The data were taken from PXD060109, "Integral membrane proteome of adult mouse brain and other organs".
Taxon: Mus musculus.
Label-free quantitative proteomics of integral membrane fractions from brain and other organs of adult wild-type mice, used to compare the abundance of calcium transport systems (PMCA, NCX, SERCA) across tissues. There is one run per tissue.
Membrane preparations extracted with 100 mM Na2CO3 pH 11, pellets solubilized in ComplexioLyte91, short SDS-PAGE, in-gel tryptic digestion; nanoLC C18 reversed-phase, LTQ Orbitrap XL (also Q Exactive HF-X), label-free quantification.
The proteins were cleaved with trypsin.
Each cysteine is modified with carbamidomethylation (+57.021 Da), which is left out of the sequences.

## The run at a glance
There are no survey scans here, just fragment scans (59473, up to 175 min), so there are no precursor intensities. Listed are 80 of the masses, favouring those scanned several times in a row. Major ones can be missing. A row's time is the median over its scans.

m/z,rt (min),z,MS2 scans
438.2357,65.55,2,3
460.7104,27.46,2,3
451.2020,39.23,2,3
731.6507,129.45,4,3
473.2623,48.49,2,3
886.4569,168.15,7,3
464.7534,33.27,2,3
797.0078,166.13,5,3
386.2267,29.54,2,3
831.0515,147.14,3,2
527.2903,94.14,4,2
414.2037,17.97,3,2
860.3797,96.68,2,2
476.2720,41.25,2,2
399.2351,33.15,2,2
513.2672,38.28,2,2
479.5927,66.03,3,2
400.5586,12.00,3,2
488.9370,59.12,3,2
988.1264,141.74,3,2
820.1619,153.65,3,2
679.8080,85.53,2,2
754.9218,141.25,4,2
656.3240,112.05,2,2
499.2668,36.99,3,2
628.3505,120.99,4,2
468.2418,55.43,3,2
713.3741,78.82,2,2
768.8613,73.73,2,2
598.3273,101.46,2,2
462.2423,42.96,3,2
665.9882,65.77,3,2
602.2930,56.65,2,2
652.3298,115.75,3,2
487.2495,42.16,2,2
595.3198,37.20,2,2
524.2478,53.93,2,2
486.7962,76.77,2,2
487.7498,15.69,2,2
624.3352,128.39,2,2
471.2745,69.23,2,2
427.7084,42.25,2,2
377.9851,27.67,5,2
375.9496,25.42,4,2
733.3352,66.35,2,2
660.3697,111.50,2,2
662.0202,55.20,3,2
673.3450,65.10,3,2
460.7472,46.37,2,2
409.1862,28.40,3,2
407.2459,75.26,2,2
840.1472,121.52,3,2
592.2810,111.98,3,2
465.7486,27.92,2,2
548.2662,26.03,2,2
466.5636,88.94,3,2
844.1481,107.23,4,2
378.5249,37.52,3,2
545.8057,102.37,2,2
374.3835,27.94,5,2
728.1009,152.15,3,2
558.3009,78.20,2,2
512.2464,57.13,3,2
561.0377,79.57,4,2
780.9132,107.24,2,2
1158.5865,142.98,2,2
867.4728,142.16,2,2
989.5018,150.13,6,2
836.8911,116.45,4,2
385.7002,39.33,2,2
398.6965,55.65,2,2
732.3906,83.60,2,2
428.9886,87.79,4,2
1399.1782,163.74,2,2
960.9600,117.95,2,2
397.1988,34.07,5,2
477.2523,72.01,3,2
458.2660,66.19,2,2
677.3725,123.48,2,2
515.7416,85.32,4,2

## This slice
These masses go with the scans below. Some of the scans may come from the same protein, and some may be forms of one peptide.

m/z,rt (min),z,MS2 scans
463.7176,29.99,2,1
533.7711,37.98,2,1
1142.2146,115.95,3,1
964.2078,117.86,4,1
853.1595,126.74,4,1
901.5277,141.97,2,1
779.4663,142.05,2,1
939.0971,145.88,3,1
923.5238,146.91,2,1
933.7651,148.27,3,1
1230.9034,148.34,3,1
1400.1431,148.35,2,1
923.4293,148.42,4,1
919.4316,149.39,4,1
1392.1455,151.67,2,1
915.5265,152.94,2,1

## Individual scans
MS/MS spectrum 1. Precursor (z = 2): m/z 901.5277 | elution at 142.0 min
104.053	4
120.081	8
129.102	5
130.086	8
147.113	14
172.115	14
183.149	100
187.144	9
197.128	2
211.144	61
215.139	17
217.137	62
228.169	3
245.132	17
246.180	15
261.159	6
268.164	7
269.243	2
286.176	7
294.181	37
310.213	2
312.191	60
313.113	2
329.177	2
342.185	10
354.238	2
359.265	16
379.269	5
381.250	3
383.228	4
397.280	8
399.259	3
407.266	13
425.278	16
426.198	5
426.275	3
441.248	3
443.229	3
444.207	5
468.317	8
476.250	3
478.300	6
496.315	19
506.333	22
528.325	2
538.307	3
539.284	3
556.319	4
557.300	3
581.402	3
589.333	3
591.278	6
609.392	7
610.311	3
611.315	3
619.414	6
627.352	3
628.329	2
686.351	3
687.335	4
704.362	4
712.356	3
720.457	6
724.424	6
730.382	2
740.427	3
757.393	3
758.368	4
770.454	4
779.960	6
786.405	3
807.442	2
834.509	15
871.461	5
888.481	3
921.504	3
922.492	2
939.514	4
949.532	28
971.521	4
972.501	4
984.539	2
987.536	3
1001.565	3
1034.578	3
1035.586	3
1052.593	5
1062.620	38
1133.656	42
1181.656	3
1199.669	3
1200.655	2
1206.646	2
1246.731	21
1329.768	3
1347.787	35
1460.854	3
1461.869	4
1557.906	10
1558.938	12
Marked peaks:
147.113 → y_1
246.180 → y_2
359.265 → y_3
506.333 → y_4
619.414 → y_5
720.457 → y_6
834.509 → y_7
949.532 → y_8
1062.620 → y_9
1133.656 → y_10
1246.731 → y_11
1347.787 → y_12
1460.854 → y_13
1557.906 → y_14
245.132 → b_2
342.185 → b_3
556.319 → b_5
740.427 → b_7
129.102 → y_1-H2O
130.086 → y_1-NH3
228.169 → y_2-H2O
1329.768 → y_12-H2O
770.454 → y_14-H2O²⁺
538.307 → b_5-H2O
217.137 → a_2
528.325 → a_5
183.149 → internal IP-CO
187.144 → internal IT-CO
197.128 → internal IT-H2O
211.144 → internal IP
215.139 → internal IT
261.159 → internal LF
268.164 → internal TLA-H2O
286.176 → internal TLA
294.181 → internal PIT-H2O
312.191 → internal PIT
399.259 → internal ITLA
425.278 → internal IPIT
444.207 → internal LDNT
476.250 → internal NTLF
496.315 → internal PITLA
609.392 → internal PITLAL
104.053 → immonium M
120.081 → immonium F
1461.869 → y_13+i
Putative peptide: MIPITLALDNTLFLVK (99%)
Protein: Aminopeptidase N (Anpep, P97449)

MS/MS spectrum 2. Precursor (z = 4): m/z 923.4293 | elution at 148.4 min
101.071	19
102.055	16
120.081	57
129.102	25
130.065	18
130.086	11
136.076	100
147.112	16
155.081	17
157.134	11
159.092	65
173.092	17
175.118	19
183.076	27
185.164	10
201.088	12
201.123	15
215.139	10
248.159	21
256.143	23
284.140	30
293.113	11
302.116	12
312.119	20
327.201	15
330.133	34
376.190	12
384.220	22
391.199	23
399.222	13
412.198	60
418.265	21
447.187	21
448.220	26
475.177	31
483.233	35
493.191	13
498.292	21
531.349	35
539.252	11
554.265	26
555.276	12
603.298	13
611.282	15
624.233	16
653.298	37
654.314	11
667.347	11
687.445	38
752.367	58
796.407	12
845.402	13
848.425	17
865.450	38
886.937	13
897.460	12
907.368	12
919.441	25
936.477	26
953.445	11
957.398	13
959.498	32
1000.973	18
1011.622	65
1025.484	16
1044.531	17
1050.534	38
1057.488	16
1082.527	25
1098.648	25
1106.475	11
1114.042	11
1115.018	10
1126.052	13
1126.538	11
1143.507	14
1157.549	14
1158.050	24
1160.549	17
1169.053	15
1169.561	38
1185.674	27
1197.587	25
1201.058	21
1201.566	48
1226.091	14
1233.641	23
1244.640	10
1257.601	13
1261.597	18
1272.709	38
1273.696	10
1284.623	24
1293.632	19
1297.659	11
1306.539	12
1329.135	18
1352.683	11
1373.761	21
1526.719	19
Marked peaks:
147.112 → y_1
391.199 → y_3
448.220 → y_4
611.282 → y_5
1082.527 → y_9
845.402 → y_14²⁺
1057.488 → y_17²⁺
1114.042 → y_18²⁺
1157.549 → y_19²⁺
1201.058 → y_20²⁺
1257.601 → y_21²⁺
201.088 → b_2
330.133 → b_3
493.191 → b_4
624.233 → b_5
907.368 → b_7
1106.475 → b_9
129.102 → y_1-H2O
130.086 → y_1-NH3
327.201 → y_3-CH4SO
384.220 → y_4-CH4SO
1025.484 → y_17-CH4SO²⁺
1284.623 → y_22-NH3²⁺
183.076 → b_2-H2O
312.119 → b_3-H2O
475.177 → b_4-H2O
102.055 → a_1
173.092 → a_2
302.116 → internal GPM[Oxidation]
412.198 → internal PWQ
483.233 → internal PWQA
101.071 → immonium Q
120.081 → immonium F
136.076 → immonium Y
159.092 → immonium W
1158.050 → y_19²⁺+i
1201.566 → y_20²⁺+i
Putative peptide: EAEYMPWQAALSSLNYFTLMFDRSEVYGPM[Oxidation]K (99%)
Protein: Aminopeptidase N (Anpep, P97449)
Probably co-isolated: TPTVVFWQWVNQSFNAIVNYSNR (3+), giving y_1 175.118, y_3 376.190, b_4 399.222, b_5 498.292, y_5 653.298, y_6 752.367, y_7 865.450, b_8 959.498, y_9 1050.534, b_10 1244.640

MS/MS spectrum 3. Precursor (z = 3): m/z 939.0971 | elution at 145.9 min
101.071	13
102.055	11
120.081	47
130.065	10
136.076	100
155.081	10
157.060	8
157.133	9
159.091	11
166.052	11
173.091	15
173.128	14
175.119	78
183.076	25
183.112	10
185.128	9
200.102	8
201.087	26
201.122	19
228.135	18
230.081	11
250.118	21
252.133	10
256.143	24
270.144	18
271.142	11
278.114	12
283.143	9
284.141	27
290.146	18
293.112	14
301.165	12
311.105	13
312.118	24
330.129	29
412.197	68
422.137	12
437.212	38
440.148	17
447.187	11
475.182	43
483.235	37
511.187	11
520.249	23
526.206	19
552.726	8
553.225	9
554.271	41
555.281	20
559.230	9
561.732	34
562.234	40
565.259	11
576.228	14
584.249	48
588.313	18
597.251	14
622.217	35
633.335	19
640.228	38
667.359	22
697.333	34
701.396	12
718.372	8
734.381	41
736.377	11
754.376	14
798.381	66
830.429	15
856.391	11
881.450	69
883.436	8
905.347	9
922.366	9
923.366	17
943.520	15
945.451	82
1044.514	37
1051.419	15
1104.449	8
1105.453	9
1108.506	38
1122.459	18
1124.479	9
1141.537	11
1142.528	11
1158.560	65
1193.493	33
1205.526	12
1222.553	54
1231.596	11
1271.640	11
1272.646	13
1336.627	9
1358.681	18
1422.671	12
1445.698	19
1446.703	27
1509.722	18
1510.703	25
Marked peaks:
175.119 → y_1
290.146 → y_2
437.212 → y_3
584.249 → y_4
697.333 → y_5
798.381 → y_6
945.451 → y_7
1108.506 → y_8
1222.553 → y_9
1422.671 → y_11
201.087 → b_2
330.129 → b_3
640.228 → b_5
923.366 → b_7
1051.419 → b_8
1122.459 → b_9
1193.493 → b_10
520.249 → y_4-CH4SO
633.335 → y_5-CH4SO
734.381 → y_6-CH4SO
881.450 → y_7-CH4SO
1044.514 → y_8-CH4SO
1158.560 → y_9-CH4SO
1205.526 → y_9-NH3
1271.640 → y_10-CH4SO
1358.681 → y_11-CH4SO
1445.698 → y_12-CH4SO
183.076 → b_2-H2O
312.118 → b_3-H2O
475.182 → b_4-H2O
576.228 → b_5-CH4SO
622.217 → b_5-H2O
905.347 → b_7-H2O
1104.449 → b_9-H2O
102.055 → a_1
173.091 → a_2
157.133 → internal AL-CO
173.128 → internal LS-CO
183.112 → internal LS-H2O
185.128 → internal AL
200.102 → internal QA
201.122 → internal LS
228.135 → internal LN
250.118 → internal NY-CO
256.143 → internal PW-CO
271.142 → internal QAA
278.114 → internal NY
284.141 → internal PW
293.112 → internal EY
311.105 → internal YM[Oxidation]
412.197 → internal PWQ
422.137 → internal EYM[Oxidation]-H2O
440.148 → internal EYM[Oxidation]
483.235 → internal PWQA
511.187 → internal AEYM[Oxidation]
554.271 → internal PWQAA
559.230 → internal M[Oxidation]PWQ
667.359 → internal PWQAAL
101.071 → immonium Q
120.081 → immonium F
136.076 → immonium Y
159.091 → immonium W
1105.453 → b_9-H2O+i
1272.646 → y_10-CH4SO+i
1446.703 → y_12-CH4SO+i
Putative peptide: EAEYM[Oxidation]PWQAALSSLNYFTLM[Oxidation]FDR (99%)
Protein: Aminopeptidase N (Anpep, P97449)

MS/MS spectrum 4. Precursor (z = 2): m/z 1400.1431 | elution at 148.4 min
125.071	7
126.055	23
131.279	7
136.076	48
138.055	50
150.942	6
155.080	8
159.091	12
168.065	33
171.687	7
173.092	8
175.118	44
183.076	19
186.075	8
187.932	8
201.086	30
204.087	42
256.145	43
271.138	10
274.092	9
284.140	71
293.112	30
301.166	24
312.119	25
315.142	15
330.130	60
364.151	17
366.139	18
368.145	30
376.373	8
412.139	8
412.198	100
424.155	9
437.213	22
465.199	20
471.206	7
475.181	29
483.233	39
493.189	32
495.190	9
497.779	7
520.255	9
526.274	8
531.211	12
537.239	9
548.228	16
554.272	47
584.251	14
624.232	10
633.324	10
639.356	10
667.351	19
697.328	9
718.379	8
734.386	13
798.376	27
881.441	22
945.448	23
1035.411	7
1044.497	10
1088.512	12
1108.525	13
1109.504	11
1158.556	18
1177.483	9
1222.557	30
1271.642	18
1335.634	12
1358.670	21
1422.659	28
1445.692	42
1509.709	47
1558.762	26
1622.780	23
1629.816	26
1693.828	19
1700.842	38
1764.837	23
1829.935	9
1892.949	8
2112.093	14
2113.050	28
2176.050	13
Against scan 3, the neutral mass is about 16.00 Da lighter. Recurring here: that scan's y_3, y_4, y_5, y_6, y_7, y_8, y_9 and y_11. Moved by the same mass: that scan's b_5 to 624.232, b_8 to 1035.411, b_10 to 1177.483.
Marked peaks:
175.118 → y_1
437.213 → y_3
584.251 → y_4
697.328 → y_5
798.376 → y_6
945.448 → y_7
1108.525 → y_8
1222.557 → y_9
1335.634 → y_10
1422.659 → y_11
1509.709 → y_12
1622.780 → y_13
1693.828 → y_14
1764.837 → y_15
1892.949 → y_16
2176.050 → y_18
1088.512 → y_18²⁺
201.086 → b_2
330.130 → b_3
493.189 → b_4
624.232 → b_5
1035.411 → b_8
1177.483 → b_10
1158.556 → y_9-CH4SO
1271.642 → y_10-CH4SO
1358.670 → y_11-CH4SO
1445.692 → y_12-CH4SO
1629.816 → y_14-CH4SO
183.076 → b_2-H2O
312.119 → b_3-H2O
475.181 → b_4-H2O
173.092 → a_2
465.199 → a_4
271.138 → internal QAA
364.151 → internal AEY
412.198 → internal PWQ
424.155 → internal EYM
483.233 → internal PWQA
495.190 → internal AEYM
554.272 → internal PWQAA
667.351 → internal PWQAAL
136.076 → immonium Y
159.091 → immonium W
Putative peptide: EAEYMPWQAALSSLNYFTLM[Oxidation]FDR (99%)
Protein: Aminopeptidase N (Anpep, P97449)

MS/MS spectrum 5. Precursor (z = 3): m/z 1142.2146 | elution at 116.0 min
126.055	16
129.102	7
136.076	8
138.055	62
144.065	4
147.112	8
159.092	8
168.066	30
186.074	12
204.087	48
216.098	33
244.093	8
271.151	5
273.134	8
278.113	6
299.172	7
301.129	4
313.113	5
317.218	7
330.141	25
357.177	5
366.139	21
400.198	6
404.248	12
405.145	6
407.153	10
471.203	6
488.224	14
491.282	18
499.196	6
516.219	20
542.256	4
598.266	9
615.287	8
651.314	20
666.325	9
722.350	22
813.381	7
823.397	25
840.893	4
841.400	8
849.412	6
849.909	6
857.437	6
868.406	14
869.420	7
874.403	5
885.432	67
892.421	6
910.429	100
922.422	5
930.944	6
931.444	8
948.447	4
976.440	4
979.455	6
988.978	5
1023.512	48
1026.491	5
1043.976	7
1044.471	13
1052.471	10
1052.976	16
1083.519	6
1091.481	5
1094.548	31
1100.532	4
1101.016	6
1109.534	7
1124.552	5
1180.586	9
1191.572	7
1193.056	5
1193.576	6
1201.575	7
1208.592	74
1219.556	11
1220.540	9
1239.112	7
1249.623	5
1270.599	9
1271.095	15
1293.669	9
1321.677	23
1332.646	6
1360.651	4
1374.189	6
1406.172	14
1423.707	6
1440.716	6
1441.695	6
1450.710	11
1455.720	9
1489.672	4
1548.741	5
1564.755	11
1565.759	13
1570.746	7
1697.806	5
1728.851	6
Marked peaks:
147.112 → y_1
317.218 → y_3
404.248 → y_4
491.282 → y_5
651.314 → y_6
722.350 → y_7
823.397 → y_8
910.429 → y_9
1023.512 → y_10
1094.548 → y_11
1208.592 → y_12
1321.677 → y_13
1450.710 → y_14
1564.755 → y_15
1270.599 → y_23²⁺
216.098 → b_2
330.141 → b_3
516.219 → b_4
615.287 → b_5
885.432 → b_7
1180.586 → b_10
1293.669 → b_11
1440.716 → b_12
1697.806 → b_14
849.412 → b_14²⁺
930.944 → b_15²⁺
1052.471 → b_17²⁺
129.102 → y_1-H2O
892.421 → y_9-H2O
1191.572 → y_12-NH3
313.113 → b_3-NH3
499.196 → b_4-NH3
598.266 → b_5-NH3
868.406 → b_7-NH3
840.893 → b_14-NH3²⁺
922.422 → b_15-NH3²⁺
979.455 → b_16-NH3²⁺
1043.976 → b_17-NH3²⁺
1193.056 → b_20-NH3²⁺
488.224 → a_4
857.437 → a_7
244.093 → internal NE
271.151 → internal NR
273.134 → internal NW-CO
278.113 → internal YN
299.172 → internal INA
301.129 → internal NW
357.177 → internal NEI
400.198 → internal NWV
405.145 → internal M[Oxidation]EQ
407.153 → internal YNE
136.076 → immonium Y
159.092 → immonium W
841.400 → b_14-NH3²⁺+i
849.909 → b_14²⁺+i
931.444 → b_15²⁺+i
1044.471 → b_17-NH3²⁺+i
1052.976 → b_17²⁺+i
1271.095 → y_23²⁺+i
1565.759 → y_15+i
Putative peptide: TNNWVNRPPTLM[Oxidation]EQYNEINAISTACSSGLK (99%)
Protein: Aminopeptidase N (Anpep, P97449)

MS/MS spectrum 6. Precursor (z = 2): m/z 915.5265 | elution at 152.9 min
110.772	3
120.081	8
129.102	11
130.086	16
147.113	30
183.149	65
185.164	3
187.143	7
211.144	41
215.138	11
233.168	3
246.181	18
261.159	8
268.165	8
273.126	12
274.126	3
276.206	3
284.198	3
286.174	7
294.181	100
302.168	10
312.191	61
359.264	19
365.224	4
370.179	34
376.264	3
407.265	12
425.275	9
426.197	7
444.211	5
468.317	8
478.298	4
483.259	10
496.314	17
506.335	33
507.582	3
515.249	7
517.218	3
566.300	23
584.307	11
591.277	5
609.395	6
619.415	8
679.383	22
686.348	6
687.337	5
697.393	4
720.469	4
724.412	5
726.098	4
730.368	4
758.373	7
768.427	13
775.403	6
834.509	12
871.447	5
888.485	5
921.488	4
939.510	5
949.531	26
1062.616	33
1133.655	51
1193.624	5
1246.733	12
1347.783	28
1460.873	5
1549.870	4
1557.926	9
Compared with scan 1, this peptide measures about 28.00 Da heavier. Recurring here: scan 1's y_7, y_8, y_9, y_10, y_11, y_12, y_13 and y_14. Shifted by that mass: scan 1's b_2 to 273.126, b_3 to 370.179, b_5 to 584.307, b_7 to 768.427.
Marked peaks:
147.113 → y_1
246.181 → y_2
359.264 → y_3
506.335 → y_4
619.415 → y_5
720.469 → y_6
834.509 → y_7
949.531 → y_8
1062.616 → y_9
1133.655 → y_10
1246.733 → y_11
1347.783 → y_12
1460.873 → y_13
1557.926 → y_14
273.126 → b_2
370.179 → b_3
483.259 → b_4
584.307 → b_5
697.393 → b_6
768.427 → b_7
129.102 → y_1-H2O
130.086 → y_1-NH3
566.300 → b_5-H2O
679.383 → b_6-H2O
1193.624 → b_11-H2O
183.149 → internal IP-CO
187.143 → internal IT-CO
211.144 → internal IP
215.138 → internal IT
261.159 → internal LF
268.165 → internal TLA-H2O
286.174 → internal TLA
294.181 → internal PIT-H2O
312.191 → internal PIT
425.275 → internal IPIT
444.211 → internal LDNT
496.314 → internal PITLA
609.395 → internal PITLAL
120.081 → immonium F
Putative peptide: [Formyl]-MIPITLALDNTLFLVK (85%)
Protein: Aminopeptidase N (Anpep, P97449)

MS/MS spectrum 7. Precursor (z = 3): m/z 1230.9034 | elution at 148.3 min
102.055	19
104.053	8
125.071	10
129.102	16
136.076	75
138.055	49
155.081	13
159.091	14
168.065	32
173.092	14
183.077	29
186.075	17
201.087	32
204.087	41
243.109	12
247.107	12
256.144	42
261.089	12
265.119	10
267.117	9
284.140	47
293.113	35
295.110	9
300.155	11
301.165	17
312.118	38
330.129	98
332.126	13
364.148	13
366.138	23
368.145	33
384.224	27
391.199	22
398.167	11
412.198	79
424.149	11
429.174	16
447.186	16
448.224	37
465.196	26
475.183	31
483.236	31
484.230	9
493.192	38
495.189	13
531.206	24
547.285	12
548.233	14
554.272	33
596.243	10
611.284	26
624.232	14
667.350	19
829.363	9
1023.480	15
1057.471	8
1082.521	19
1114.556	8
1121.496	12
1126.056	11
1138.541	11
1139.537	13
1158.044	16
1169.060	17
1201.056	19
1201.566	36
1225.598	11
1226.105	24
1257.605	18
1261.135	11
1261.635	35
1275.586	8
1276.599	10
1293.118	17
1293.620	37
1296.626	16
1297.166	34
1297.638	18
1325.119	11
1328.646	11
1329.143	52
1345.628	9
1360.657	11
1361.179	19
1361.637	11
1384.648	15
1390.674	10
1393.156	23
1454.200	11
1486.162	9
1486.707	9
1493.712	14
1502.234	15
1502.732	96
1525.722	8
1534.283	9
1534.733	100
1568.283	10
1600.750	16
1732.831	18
The same neutral mass as scan 2, in a different charge state and at about the same time. Shared peaks include that scan's b_5, y_3, y_4, y_5, y_9, y_17²⁺, y_20²⁺ and y_21²⁺.
Marked peaks:
391.199 → y_3
448.224 → y_4
611.284 → y_5
1082.521 → y_9
1057.471 → y_17²⁺
1201.056 → y_20²⁺
1257.605 → y_21²⁺
1293.118 → y_22²⁺
1328.646 → y_23²⁺
201.087 → b_2
330.129 → b_3
493.192 → b_4
624.232 → b_5
129.102 → y_1-H2O
384.224 → y_4-CH4SO
547.285 → y_5-CH4SO
1169.060 → y_20-CH4SO²⁺
1225.598 → y_21-CH4SO²⁺
1525.722 → y_26-NH3²⁺
183.077 → b_2-H2O
312.118 → b_3-H2O
475.183 → b_4-H2O
102.055 → a_1
173.092 → a_2
465.196 → a_4
364.148 → internal AEY
412.198 → internal PWQ
424.149 → internal EYM
483.236 → internal PWQA
495.189 → internal AEYM
554.272 → internal PWQAA
667.350 → internal PWQAAL
104.053 → immonium M
136.076 → immonium Y
159.091 → immonium W
1201.566 → y_20²⁺+i
1226.105 → y_21-CH4SO²⁺+i
1293.620 → y_22²⁺+i
Putative peptide: EAEYMPWQAALSSLNYFTLMFDRSEVYGPM[Oxidation]K (90%)
Protein: Aminopeptidase N (Anpep, P97449)

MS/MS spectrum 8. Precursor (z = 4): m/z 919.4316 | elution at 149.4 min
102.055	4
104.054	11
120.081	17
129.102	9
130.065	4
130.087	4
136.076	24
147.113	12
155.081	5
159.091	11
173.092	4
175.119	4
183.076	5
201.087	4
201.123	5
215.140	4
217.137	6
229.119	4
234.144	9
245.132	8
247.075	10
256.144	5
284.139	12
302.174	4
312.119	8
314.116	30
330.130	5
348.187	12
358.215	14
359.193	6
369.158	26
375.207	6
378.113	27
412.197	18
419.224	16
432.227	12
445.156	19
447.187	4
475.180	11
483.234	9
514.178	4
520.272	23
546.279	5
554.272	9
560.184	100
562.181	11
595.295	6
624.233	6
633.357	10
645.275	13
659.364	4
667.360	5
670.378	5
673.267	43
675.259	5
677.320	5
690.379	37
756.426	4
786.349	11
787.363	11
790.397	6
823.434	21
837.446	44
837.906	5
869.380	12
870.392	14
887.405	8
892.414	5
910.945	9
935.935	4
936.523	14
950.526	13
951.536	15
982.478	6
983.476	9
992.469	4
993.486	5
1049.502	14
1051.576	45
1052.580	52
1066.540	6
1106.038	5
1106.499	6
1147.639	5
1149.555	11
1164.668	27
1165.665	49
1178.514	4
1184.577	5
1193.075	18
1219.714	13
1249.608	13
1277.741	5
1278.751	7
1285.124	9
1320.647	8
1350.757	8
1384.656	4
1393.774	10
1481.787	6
Compared with scan 2, this peptide measures about 15.99 Da lighter. Shared peaks include that scan's b_2, b_3, b_5 and y_1. Moved by the same mass, divided by the ion's charge: scan 2's y_3 to 375.207, y_4 to 432.227, y_5 to 595.295, y_9 to 1066.540, y_17²⁺ to 1049.502.
Marked peaks:
147.113 → y_1
375.207 → y_3
432.227 → y_4
595.295 → y_5
412.197 → y_7²⁺
1066.540 → y_9
910.945 → y_15²⁺
992.469 → y_16²⁺
1049.502 → y_17²⁺
1106.038 → y_18²⁺
1149.555 → y_19²⁺
1193.075 → y_20²⁺
1249.608 → y_21²⁺
1285.124 → y_22²⁺
1320.647 → y_23²⁺
1384.656 → y_24²⁺
201.087 → b_2
330.130 → b_3
624.233 → b_5
129.102 → y_1-H2O
130.087 → y_1-NH3
677.320 → y_6-NH3
892.414 → y_8-H2O
983.476 → y_16-H2O²⁺
183.076 → b_2-H2O
312.119 → b_3-H2O
475.180 → b_4-H2O
102.055 → a_1
173.092 → a_2
359.193 → internal ALSS
483.234 → internal PWQA
554.272 → internal PWQAA
667.360 → internal PWQAAL
104.054 → immonium M
120.081 → immonium F
136.076 → immonium Y
159.091 → immonium W
Putative peptide: EAEYMPWQAALSSLNYFTLMFDRSEVYGPMK (99%)
Protein: Aminopeptidase N (Anpep, P97449)

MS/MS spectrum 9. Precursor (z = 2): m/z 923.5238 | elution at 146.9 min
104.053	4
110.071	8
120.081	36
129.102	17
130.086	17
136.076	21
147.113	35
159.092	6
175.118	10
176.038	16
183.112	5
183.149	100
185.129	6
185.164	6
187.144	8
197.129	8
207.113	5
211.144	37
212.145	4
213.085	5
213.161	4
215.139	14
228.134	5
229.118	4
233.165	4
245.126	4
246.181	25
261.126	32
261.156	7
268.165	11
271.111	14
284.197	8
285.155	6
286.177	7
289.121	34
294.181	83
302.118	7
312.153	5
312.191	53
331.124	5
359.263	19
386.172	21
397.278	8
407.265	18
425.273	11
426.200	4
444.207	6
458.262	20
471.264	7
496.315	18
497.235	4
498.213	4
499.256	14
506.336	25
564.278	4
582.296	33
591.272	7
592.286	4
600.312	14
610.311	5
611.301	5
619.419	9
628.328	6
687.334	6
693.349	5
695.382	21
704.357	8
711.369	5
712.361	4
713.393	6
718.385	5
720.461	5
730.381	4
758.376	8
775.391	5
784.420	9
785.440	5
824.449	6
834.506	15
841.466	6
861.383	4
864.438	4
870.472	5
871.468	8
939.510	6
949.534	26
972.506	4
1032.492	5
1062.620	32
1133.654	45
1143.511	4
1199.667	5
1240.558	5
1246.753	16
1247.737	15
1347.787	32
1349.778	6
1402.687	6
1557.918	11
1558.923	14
Against scan 6, the neutral mass is about 15.99 Da heavier. The peaks in common include that scan's y_6, y_7, y_8, y_9, y_10, y_11, y_12 and y_14. Moved by the same mass: scan 6's b_2 to 289.121, b_3 to 386.172, b_4 to 499.256, b_5 to 600.312, b_6 to 713.393.
Marked peaks:
147.113 → y_1
246.181 → y_2
359.263 → y_3
506.336 → y_4
619.419 → y_5
720.461 → y_6
834.506 → y_7
949.534 → y_8
1062.620 → y_9
1133.654 → y_10
1246.753 → y_11
1347.787 → y_12
1557.918 → y_14
176.038 → b_1
289.121 → b_2
386.172 → b_3
499.256 → b_4
600.312 → b_5
713.393 → b_6
784.420 → b_7
129.102 → y_1-H2O
130.086 → y_1-NH3
271.111 → b_2-H2O
582.296 → b_5-H2O
695.382 → b_6-H2O
261.126 → a_2
471.264 → a_4
183.149 → internal IP-CO
185.129 → internal LA
185.164 → internal LV-CO
187.144 → internal IT-CO
197.129 → internal IT-H2O
211.144 → internal IP
213.161 → internal LV
215.139 → internal IT
229.118 → internal LD
268.165 → internal TLA-H2O
286.177 → internal TLA
294.181 → internal PIT-H2O
312.191 → internal PIT
331.124 → internal DNT
425.273 → internal IPIT
444.207 → internal LDNT
496.315 → internal PITLA
104.053 → immonium M
120.081 → immonium F
212.145 → internal IP+i
1558.923 → y_14+i
Putative peptide: [Formyl]-M[Oxidation]IPITLALDNTLFLVK (90%)
Protein: Aminopeptidase N (Anpep, P97449)

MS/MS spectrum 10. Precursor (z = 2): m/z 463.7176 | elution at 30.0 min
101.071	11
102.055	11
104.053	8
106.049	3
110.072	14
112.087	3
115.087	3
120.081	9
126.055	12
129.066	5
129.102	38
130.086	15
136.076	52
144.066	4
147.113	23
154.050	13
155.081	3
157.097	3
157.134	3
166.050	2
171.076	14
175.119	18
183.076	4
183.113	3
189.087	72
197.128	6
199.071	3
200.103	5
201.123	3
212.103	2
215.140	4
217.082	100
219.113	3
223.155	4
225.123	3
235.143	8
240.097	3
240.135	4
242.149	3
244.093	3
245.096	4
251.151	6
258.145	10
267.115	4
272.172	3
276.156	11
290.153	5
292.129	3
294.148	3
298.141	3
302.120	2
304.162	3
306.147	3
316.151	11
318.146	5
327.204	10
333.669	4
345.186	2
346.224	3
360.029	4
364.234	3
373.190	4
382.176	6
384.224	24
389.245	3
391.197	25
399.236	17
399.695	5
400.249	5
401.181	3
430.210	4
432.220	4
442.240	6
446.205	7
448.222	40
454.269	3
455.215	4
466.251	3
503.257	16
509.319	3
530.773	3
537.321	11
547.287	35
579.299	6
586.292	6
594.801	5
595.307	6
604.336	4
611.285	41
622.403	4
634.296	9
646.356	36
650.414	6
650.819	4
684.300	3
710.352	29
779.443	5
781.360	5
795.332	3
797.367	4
Relative to scan 2, the neutral mass is about 2764.27 Da lighter. Shared peaks include that scan's y_1, y_3, y_4 and y_5.
Marked peaks:
147.113 → y_1
294.148 → y_2
391.197 → y_3
448.222 → y_4
611.285 → y_5
306.147 → y_5²⁺
710.352 → y_6
217.082 → b_2
316.151 → b_3
129.102 → y_1-H2O
130.086 → y_1-NH3
327.204 → y_3-CH4SO
373.190 → y_3-H2O
384.224 → y_4-CH4SO
430.210 → y_4-H2O
547.287 → y_5-CH4SO
646.356 → y_6-CH4SO
199.071 → b_2-H2O
298.141 → b_3-H2O
189.087 → a_2
155.081 → internal GP
245.096 → internal PM[Oxidation]
302.120 → internal GPM[Oxidation]
318.146 → internal YGP
102.055 → immonium E
104.053 → immonium M
136.076 → immonium Y
Putative peptide: SEVYGPM[Oxidation]K (99%)
Protein: Aminopeptidase N (Anpep, P97449)

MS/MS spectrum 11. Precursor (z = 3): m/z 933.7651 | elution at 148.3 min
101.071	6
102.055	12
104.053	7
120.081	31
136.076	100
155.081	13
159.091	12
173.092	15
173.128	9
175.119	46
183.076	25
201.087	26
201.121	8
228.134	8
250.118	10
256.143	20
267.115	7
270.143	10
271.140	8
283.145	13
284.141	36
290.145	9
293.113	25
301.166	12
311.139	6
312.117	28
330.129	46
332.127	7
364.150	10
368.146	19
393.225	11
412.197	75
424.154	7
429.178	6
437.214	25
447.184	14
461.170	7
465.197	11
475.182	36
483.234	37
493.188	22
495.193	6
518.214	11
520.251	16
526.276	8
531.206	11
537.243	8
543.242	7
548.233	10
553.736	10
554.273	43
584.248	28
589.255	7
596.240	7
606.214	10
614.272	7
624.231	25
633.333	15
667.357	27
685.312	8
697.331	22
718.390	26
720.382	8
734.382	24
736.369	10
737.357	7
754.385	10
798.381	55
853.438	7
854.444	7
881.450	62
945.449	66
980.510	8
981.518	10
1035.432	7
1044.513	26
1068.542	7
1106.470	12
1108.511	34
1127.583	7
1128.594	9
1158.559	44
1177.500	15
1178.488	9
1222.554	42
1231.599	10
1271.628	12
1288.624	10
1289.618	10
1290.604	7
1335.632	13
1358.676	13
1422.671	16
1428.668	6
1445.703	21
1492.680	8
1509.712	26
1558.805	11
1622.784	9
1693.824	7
Same neutral mass as scan 4, in a different charge state and at about the same time. Recurring here: that scan's y_7, y_8, y_9, y_10, y_11, y_12, y_13 and y_14.
Marked peaks:
175.119 → y_1
290.145 → y_2
437.214 → y_3
584.248 → y_4
697.331 → y_5
798.381 → y_6
945.449 → y_7
1108.511 → y_8
1222.554 → y_9
1335.632 → y_10
1422.671 → y_11
1509.712 → y_12
1622.784 → y_13
1693.824 → y_14
201.087 → b_2
330.129 → b_3
493.188 → b_4
624.231 → b_5
1035.432 → b_8
1106.470 → b_9
1177.500 → b_10
520.251 → y_4-CH4SO
633.333 → y_5-CH4SO
734.382 → y_6-CH4SO
1044.513 → y_8-CH4SO
1158.559 → y_9-CH4SO
1358.676 → y_11-CH4SO
1445.703 → y_12-CH4SO
1492.680 → y_12-NH3
183.076 → b_2-H2O
312.117 → b_3-H2O
475.182 → b_4-H2O
102.055 → a_1
173.092 → a_2
465.197 → a_4
596.240 → a_5
173.128 → internal LS-CO
201.121 → internal LS
228.134 → internal LN
256.143 → internal PW-CO
271.140 → internal QAA
284.141 → internal PW
293.113 → internal EY
364.150 → internal AEY
412.197 → internal PWQ
424.154 → internal EYM
483.234 → internal PWQA
495.193 → internal AEYM
554.273 → internal PWQAA
667.357 → internal PWQAAL
101.071 → immonium Q
104.053 → immonium M
120.081 → immonium F
136.076 → immonium Y
159.091 → immonium W
Putative peptide: EAEYMPWQAALSSLNYFTLM[Oxidation]FDR (99%)
Protein: Aminopeptidase N (Anpep, P97449)
Probably co-isolated: YFAGNLASGGAAGATSLCFVYPLDFAR (3+), giving b_2 311.139, y_3 393.225, y_6 718.390, b_7 737.357, y_7 881.450, y_9 1127.583

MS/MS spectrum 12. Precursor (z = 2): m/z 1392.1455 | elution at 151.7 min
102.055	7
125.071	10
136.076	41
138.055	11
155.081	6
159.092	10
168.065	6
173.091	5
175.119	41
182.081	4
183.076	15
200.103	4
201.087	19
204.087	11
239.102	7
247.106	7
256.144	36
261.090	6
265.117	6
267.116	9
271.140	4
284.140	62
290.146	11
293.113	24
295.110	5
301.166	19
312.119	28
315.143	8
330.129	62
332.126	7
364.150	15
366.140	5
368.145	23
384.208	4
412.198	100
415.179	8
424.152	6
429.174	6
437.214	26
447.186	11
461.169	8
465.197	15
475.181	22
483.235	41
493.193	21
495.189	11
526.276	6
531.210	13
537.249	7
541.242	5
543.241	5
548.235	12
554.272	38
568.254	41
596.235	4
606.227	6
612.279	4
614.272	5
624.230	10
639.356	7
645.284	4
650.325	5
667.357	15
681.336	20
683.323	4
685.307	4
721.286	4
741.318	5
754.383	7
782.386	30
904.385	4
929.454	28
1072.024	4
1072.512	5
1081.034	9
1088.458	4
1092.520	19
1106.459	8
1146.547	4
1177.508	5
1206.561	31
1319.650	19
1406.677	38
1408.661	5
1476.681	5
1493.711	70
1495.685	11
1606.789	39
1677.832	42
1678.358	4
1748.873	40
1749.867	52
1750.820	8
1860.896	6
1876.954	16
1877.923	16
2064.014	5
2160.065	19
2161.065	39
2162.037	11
Against scan 4, this peptide measures about 16.00 Da lighter. Shared peaks include scan 4's b_2, b_3, b_4, b_5, b_10, y_1 and y_3. Moved by the same mass: that scan's y_4 to 568.254, y_5 to 681.336, y_6 to 782.386, y_7 to 929.454, y_8 to 1092.520.
Marked peaks:
175.119 → y_1
290.146 → y_2
437.214 → y_3
568.254 → y_4
681.336 → y_5
782.386 → y_6
929.454 → y_7
1092.520 → y_8
1206.561 → y_9
1319.650 → y_10
1406.677 → y_11
1493.711 → y_12
1606.789 → y_13
1677.832 → y_14
1748.873 → y_15
2160.065 → y_18
201.087 → b_2
330.129 → b_3
493.193 → b_4
624.230 → b_5
721.286 → b_6
1106.459 → b_9
1177.508 → b_10
1476.681 → y_12-NH3
1072.024 → y_18-NH3²⁺
183.076 → b_2-H2O
312.119 → b_3-H2O
475.181 → b_4-H2O
606.227 → b_5-H2O
1088.458 → b_9-H2O
102.055 → a_1
173.091 → a_2
465.197 → a_4
596.235 → a_5
200.103 → internal QA
256.144 → internal PW-CO
265.117 → internal EY-CO
267.116 → internal YM-CO
271.140 → internal QAA
284.140 → internal PW
293.113 → internal EY
295.110 → internal YM
315.143 → internal WQ
364.150 → internal AEY
412.198 → internal PWQ
415.179 → internal MPW
424.152 → internal EYM
483.235 → internal PWQA
495.189 → internal AEYM
543.241 → internal MPWQ
554.272 → internal PWQAA
667.357 → internal PWQAAL
136.076 → immonium Y
159.092 → immonium W
1749.867 → y_15+i
2161.065 → y_18+i
Putative peptide: EAEYMPWQAALSSLNYFTLMFDR (99%)
Protein: Aminopeptidase N (Anpep, P97449)

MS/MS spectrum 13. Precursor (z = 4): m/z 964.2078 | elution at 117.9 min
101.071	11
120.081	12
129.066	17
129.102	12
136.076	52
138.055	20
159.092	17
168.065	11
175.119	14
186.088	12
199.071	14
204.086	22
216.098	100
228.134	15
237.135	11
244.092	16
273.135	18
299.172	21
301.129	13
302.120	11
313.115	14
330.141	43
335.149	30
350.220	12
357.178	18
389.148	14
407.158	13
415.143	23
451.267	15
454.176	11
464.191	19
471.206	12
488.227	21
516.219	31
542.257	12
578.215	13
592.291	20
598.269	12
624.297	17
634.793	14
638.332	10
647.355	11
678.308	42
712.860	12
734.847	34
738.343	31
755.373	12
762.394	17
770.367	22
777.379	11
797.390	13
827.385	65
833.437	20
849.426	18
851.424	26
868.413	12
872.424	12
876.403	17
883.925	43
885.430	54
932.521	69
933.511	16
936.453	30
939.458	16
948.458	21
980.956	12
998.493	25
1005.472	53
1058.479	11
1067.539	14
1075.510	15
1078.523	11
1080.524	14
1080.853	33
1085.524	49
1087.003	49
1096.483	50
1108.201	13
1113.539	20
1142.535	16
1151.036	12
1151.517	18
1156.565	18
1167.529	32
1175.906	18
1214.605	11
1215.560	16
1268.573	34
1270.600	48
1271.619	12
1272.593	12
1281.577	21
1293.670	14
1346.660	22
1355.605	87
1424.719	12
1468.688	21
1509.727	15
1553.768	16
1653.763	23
Against scan 5, the neutral mass is about 429.18 Da heavier. Shared peaks include scan 5's b_2, b_3, b_4, b_7 and b_11.
Marked peaks:
175.119 → y_1
335.149 → y_2
464.191 → y_3
592.291 → y_4
762.394 → y_6
849.426 → y_7
936.453 → y_8
1096.483 → y_9
1167.529 → y_10
1268.573 → y_11
634.793 → y_11²⁺
1355.605 → y_12
678.308 → y_12²⁺
1468.688 → y_13
734.847 → y_13²⁺
770.367 → y_14²⁺
1653.763 → y_15
827.385 → y_15²⁺
883.925 → y_16²⁺
948.458 → y_17²⁺
1005.472 → y_18²⁺
1087.003 → y_19²⁺
1151.036 → y_20²⁺
1215.560 → y_21²⁺
1080.524 → y_28³⁺
1113.539 → y_29³⁺
216.098 → b_2
330.141 → b_3
516.219 → b_4
885.430 → b_7
1293.670 → b_11
1424.719 → b_12
712.860 → b_12²⁺
1553.768 → b_13
777.379 → b_13²⁺
939.458 → y_17-H2O²⁺
1142.535 → y_20-NH3²⁺
199.071 → b_2-NH3
313.115 → b_3-NH3
598.269 → b_5-NH3
868.413 → b_7-NH3
638.332 → b_11-H2O²⁺
488.227 → a_4
186.088 → internal NA
228.134 → internal IN
244.092 → internal NE
273.135 → internal NW-CO
299.172 → internal INA
301.129 → internal NW
357.178 → internal NEI
389.148 → internal MEQ
407.158 → internal YNE
101.071 → immonium Q
136.076 → immonium Y
159.092 → immonium W
1080.853 → y_28³⁺+i
Putative peptide: TNNWVNRPPTLMEQYNEINAISTACSSGLKECR (99%)
Protein: Aminopeptidase N (Anpep, P97449)

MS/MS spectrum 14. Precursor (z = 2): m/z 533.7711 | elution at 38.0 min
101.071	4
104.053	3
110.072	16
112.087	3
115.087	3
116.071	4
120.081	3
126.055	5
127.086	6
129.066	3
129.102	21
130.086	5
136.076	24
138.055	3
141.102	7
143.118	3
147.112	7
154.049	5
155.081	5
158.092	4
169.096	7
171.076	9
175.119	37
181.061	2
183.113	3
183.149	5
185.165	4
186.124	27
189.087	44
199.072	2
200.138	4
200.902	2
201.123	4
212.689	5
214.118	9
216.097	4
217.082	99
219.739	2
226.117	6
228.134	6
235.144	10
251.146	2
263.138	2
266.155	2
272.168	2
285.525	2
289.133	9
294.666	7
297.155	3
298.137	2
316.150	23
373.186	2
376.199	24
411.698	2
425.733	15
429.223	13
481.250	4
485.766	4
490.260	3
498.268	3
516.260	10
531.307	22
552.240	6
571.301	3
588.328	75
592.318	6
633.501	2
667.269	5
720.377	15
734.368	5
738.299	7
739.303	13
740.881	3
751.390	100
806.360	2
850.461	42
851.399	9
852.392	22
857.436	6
Compared with scan 10, this peptide measures about 140.11 Da heavier. The peaks in common include scan 10's b_2 and b_3. Shifted by that mass, divided by the ion's charge: scan 10's y_3 to 531.307 (y_4 here), y_4 to 588.328 (y_5 here), y_5 to 751.390 (y_6 here), y_5²⁺ to 376.199 (y_6²⁺ here), y_6 to 850.461 (y_7 here).
Marked peaks:
175.119 → y_1
531.307 → y_4
266.155 → y_4²⁺
588.328 → y_5
294.666 → y_5²⁺
751.390 → y_6
376.199 → y_6²⁺
850.461 → y_7
425.733 → y_7²⁺
217.082 → b_2
316.150 → b_3
158.092 → y_1-NH3
571.301 → y_5-NH3
734.368 → y_6-NH3
481.250 → y_8-H2O²⁺
199.072 → b_2-H2O
298.137 → b_3-H2O
189.087 → a_2
127.086 → internal GP-CO
155.081 → internal GP
235.144 → internal VY-CO
263.138 → internal VY
104.053 → immonium M
112.087 → immonium R-NH3
136.076 → immonium Y
Putative peptide: SEVYGPMKR (99%)
Protein: Aminopeptidase N (Anpep, P97449)

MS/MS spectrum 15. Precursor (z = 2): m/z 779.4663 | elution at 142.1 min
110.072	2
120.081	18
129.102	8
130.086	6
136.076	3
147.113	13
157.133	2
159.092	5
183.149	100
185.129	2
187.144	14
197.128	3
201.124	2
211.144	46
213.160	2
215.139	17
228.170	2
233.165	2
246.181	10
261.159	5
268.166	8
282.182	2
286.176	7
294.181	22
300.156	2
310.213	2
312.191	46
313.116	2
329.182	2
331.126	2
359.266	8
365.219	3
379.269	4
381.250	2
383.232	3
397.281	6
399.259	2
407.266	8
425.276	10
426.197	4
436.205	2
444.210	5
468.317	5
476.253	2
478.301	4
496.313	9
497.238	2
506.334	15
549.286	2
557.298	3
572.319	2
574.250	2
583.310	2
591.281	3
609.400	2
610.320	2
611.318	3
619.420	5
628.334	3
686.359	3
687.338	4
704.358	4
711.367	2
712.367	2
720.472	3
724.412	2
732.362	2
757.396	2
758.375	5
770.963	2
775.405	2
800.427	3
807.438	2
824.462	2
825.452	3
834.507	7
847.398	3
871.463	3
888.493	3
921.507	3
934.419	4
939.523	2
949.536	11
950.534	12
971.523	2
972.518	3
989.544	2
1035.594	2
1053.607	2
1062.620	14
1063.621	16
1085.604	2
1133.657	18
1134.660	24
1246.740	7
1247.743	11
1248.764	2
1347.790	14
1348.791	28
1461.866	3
Against scan 1, this peptide measures about 244.12 Da lighter. The peaks in common include that scan's y_5, y_6, y_7, y_8, y_9, y_10, y_11 and y_12. Shifted by that mass: that scan's b_5 to 312.191 (b_3 here), b_7 to 496.313 (b_5 here).
Marked peaks:
147.113 → y_1
246.181 → y_2
359.266 → y_3
506.334 → y_4
619.420 → y_5
720.472 → y_6
834.507 → y_7
949.536 → y_8
1062.620 → y_9
1133.657 → y_10
1246.740 → y_11
1347.790 → y_12
211.144 → b_2
312.191 → b_3
425.276 → b_4
496.313 → b_5
609.400 → b_6
939.523 → b_9
129.102 → y_1-H2O
130.086 → y_1-NH3
228.170 → y_2-H2O
294.181 → b_3-H2O
407.266 → b_4-H2O
478.301 → b_5-H2O
921.507 → b_9-H2O
183.149 → a_2
397.281 → a_4
468.317 → a_5
157.133 → internal LA-CO
185.129 → internal LA
187.144 → internal IT-CO
197.128 → internal IT-H2O
213.160 → internal LV
215.139 → internal IT
233.165 → internal LF-CO
261.159 → internal LF
268.166 → internal TLA-H2O
286.176 → internal TLA
300.156 → internal ALD
313.116 → internal DNT-H2O
329.182 → internal NTL
331.126 → internal DNT
399.259 → internal ITLA
444.210 → internal LDNT
476.253 → internal NTLF
120.081 → immonium F
950.534 → y_8+i
1063.621 → y_9+i
1134.660 → y_10+i
1247.743 → y_11+i
Putative peptide: PITLALDNTLFLVK (99%)
Protein: Aminopeptidase N (Anpep, P97449)

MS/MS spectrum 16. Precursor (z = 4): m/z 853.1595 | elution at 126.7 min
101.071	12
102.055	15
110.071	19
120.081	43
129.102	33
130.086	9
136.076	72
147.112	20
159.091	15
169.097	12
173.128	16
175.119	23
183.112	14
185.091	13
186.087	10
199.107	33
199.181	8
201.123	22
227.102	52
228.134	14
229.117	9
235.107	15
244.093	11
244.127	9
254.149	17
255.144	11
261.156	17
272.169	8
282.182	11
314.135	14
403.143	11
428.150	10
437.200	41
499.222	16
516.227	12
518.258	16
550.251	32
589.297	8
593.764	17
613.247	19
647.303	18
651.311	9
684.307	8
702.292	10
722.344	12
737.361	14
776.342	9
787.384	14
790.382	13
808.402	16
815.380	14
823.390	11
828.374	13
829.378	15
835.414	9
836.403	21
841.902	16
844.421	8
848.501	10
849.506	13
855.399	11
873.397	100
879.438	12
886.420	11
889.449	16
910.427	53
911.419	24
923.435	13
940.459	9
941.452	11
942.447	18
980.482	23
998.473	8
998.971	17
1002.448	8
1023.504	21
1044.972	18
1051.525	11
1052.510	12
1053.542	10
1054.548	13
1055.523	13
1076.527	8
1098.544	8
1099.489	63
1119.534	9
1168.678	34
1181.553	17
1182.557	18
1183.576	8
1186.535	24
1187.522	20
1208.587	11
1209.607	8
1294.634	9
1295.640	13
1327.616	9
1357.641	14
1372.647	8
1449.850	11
Marked peaks:
147.112 → y_1
651.311 → y_6
722.344 → y_7
823.390 → y_8
910.427 → y_9
1023.504 → y_10
1208.587 → y_12
516.227 → b_4
886.420 → b_7
1181.553 → b_10
1294.634 → b_11
841.902 → b_14²⁺
923.435 → b_15²⁺
1044.972 → b_17²⁺
129.102 → y_1-H2O
130.086 → y_1-NH3
1076.527 → y_11-H2O
855.399 → y_16-H2O²⁺
101.071 → immonium Q
102.055 → immonium E
136.076 → immonium Y
159.091 → immonium W
1182.557 → b_10+i
1295.640 → b_11+i
Putative peptide: TNNWVN[Deamidated]RPPTLMEQYNEINAISTACSSGLK (50%); or TN[Deamidated]NWVNRPPTLMEQYNEINAISTACSSGLK (25%); or TNN[Deamidated]WVNRPPTLMEQYNEINAISTACSSGLK (15%)
Protein: Aminopeptidase N (Anpep, P97449)

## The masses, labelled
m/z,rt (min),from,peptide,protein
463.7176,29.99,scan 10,SEVYGPM[Oxidation]K,Anpep
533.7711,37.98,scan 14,SEVYGPMKR,Anpep
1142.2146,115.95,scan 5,TNNWVNRPPTLM[Oxidation]EQYNEINAISTACSSGLK,Anpep
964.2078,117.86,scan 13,TNNWVNRPPTLMEQYNEINAISTACSSGLKECR,Anpep
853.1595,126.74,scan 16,TNNWVN[Deamidated]RPPTLMEQYNEINAISTACSSGLK (site uncertain),Anpep
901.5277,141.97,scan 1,MIPITLALDNTLFLVK,Anpep
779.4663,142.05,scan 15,PITLALDNTLFLVK,Anpep
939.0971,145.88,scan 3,EAEYM[Oxidation]PWQAALSSLNYFTLM[Oxidation]FDR,Anpep
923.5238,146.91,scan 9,[Formyl]-M[Oxidation]IPITLALDNTLFLVK,Anpep
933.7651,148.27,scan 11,EAEYMPWQAALSSLNYFTLM[Oxidation]FDR,Anpep
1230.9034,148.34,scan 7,EAEYMPWQAALSSLNYFTLMFDRSEVYGPM[Oxidation]K,Anpep
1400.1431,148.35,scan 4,EAEYMPWQAALSSLNYFTLM[Oxidation]FDR,Anpep
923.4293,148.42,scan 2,EAEYMPWQAALSSLNYFTLMFDRSEVYGPM[Oxidation]K,Anpep
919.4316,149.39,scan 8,EAEYMPWQAALSSLNYFTLMFDRSEVYGPMK,Anpep
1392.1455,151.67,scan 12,EAEYMPWQAALSSLNYFTLMFDR,Anpep
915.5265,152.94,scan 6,[Formyl]-MIPITLALDNTLFLVK,Anpep

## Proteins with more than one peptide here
- Scans 1, 2, 3, 4, 5, 6, 7, 8, 9, 10, 11, 12, 13, 14, 15 and 16: 8 peptides of Aminopeptidase N (Anpep, P97449). These scans cover residues 672-719 and 736-768 of its 966 residues.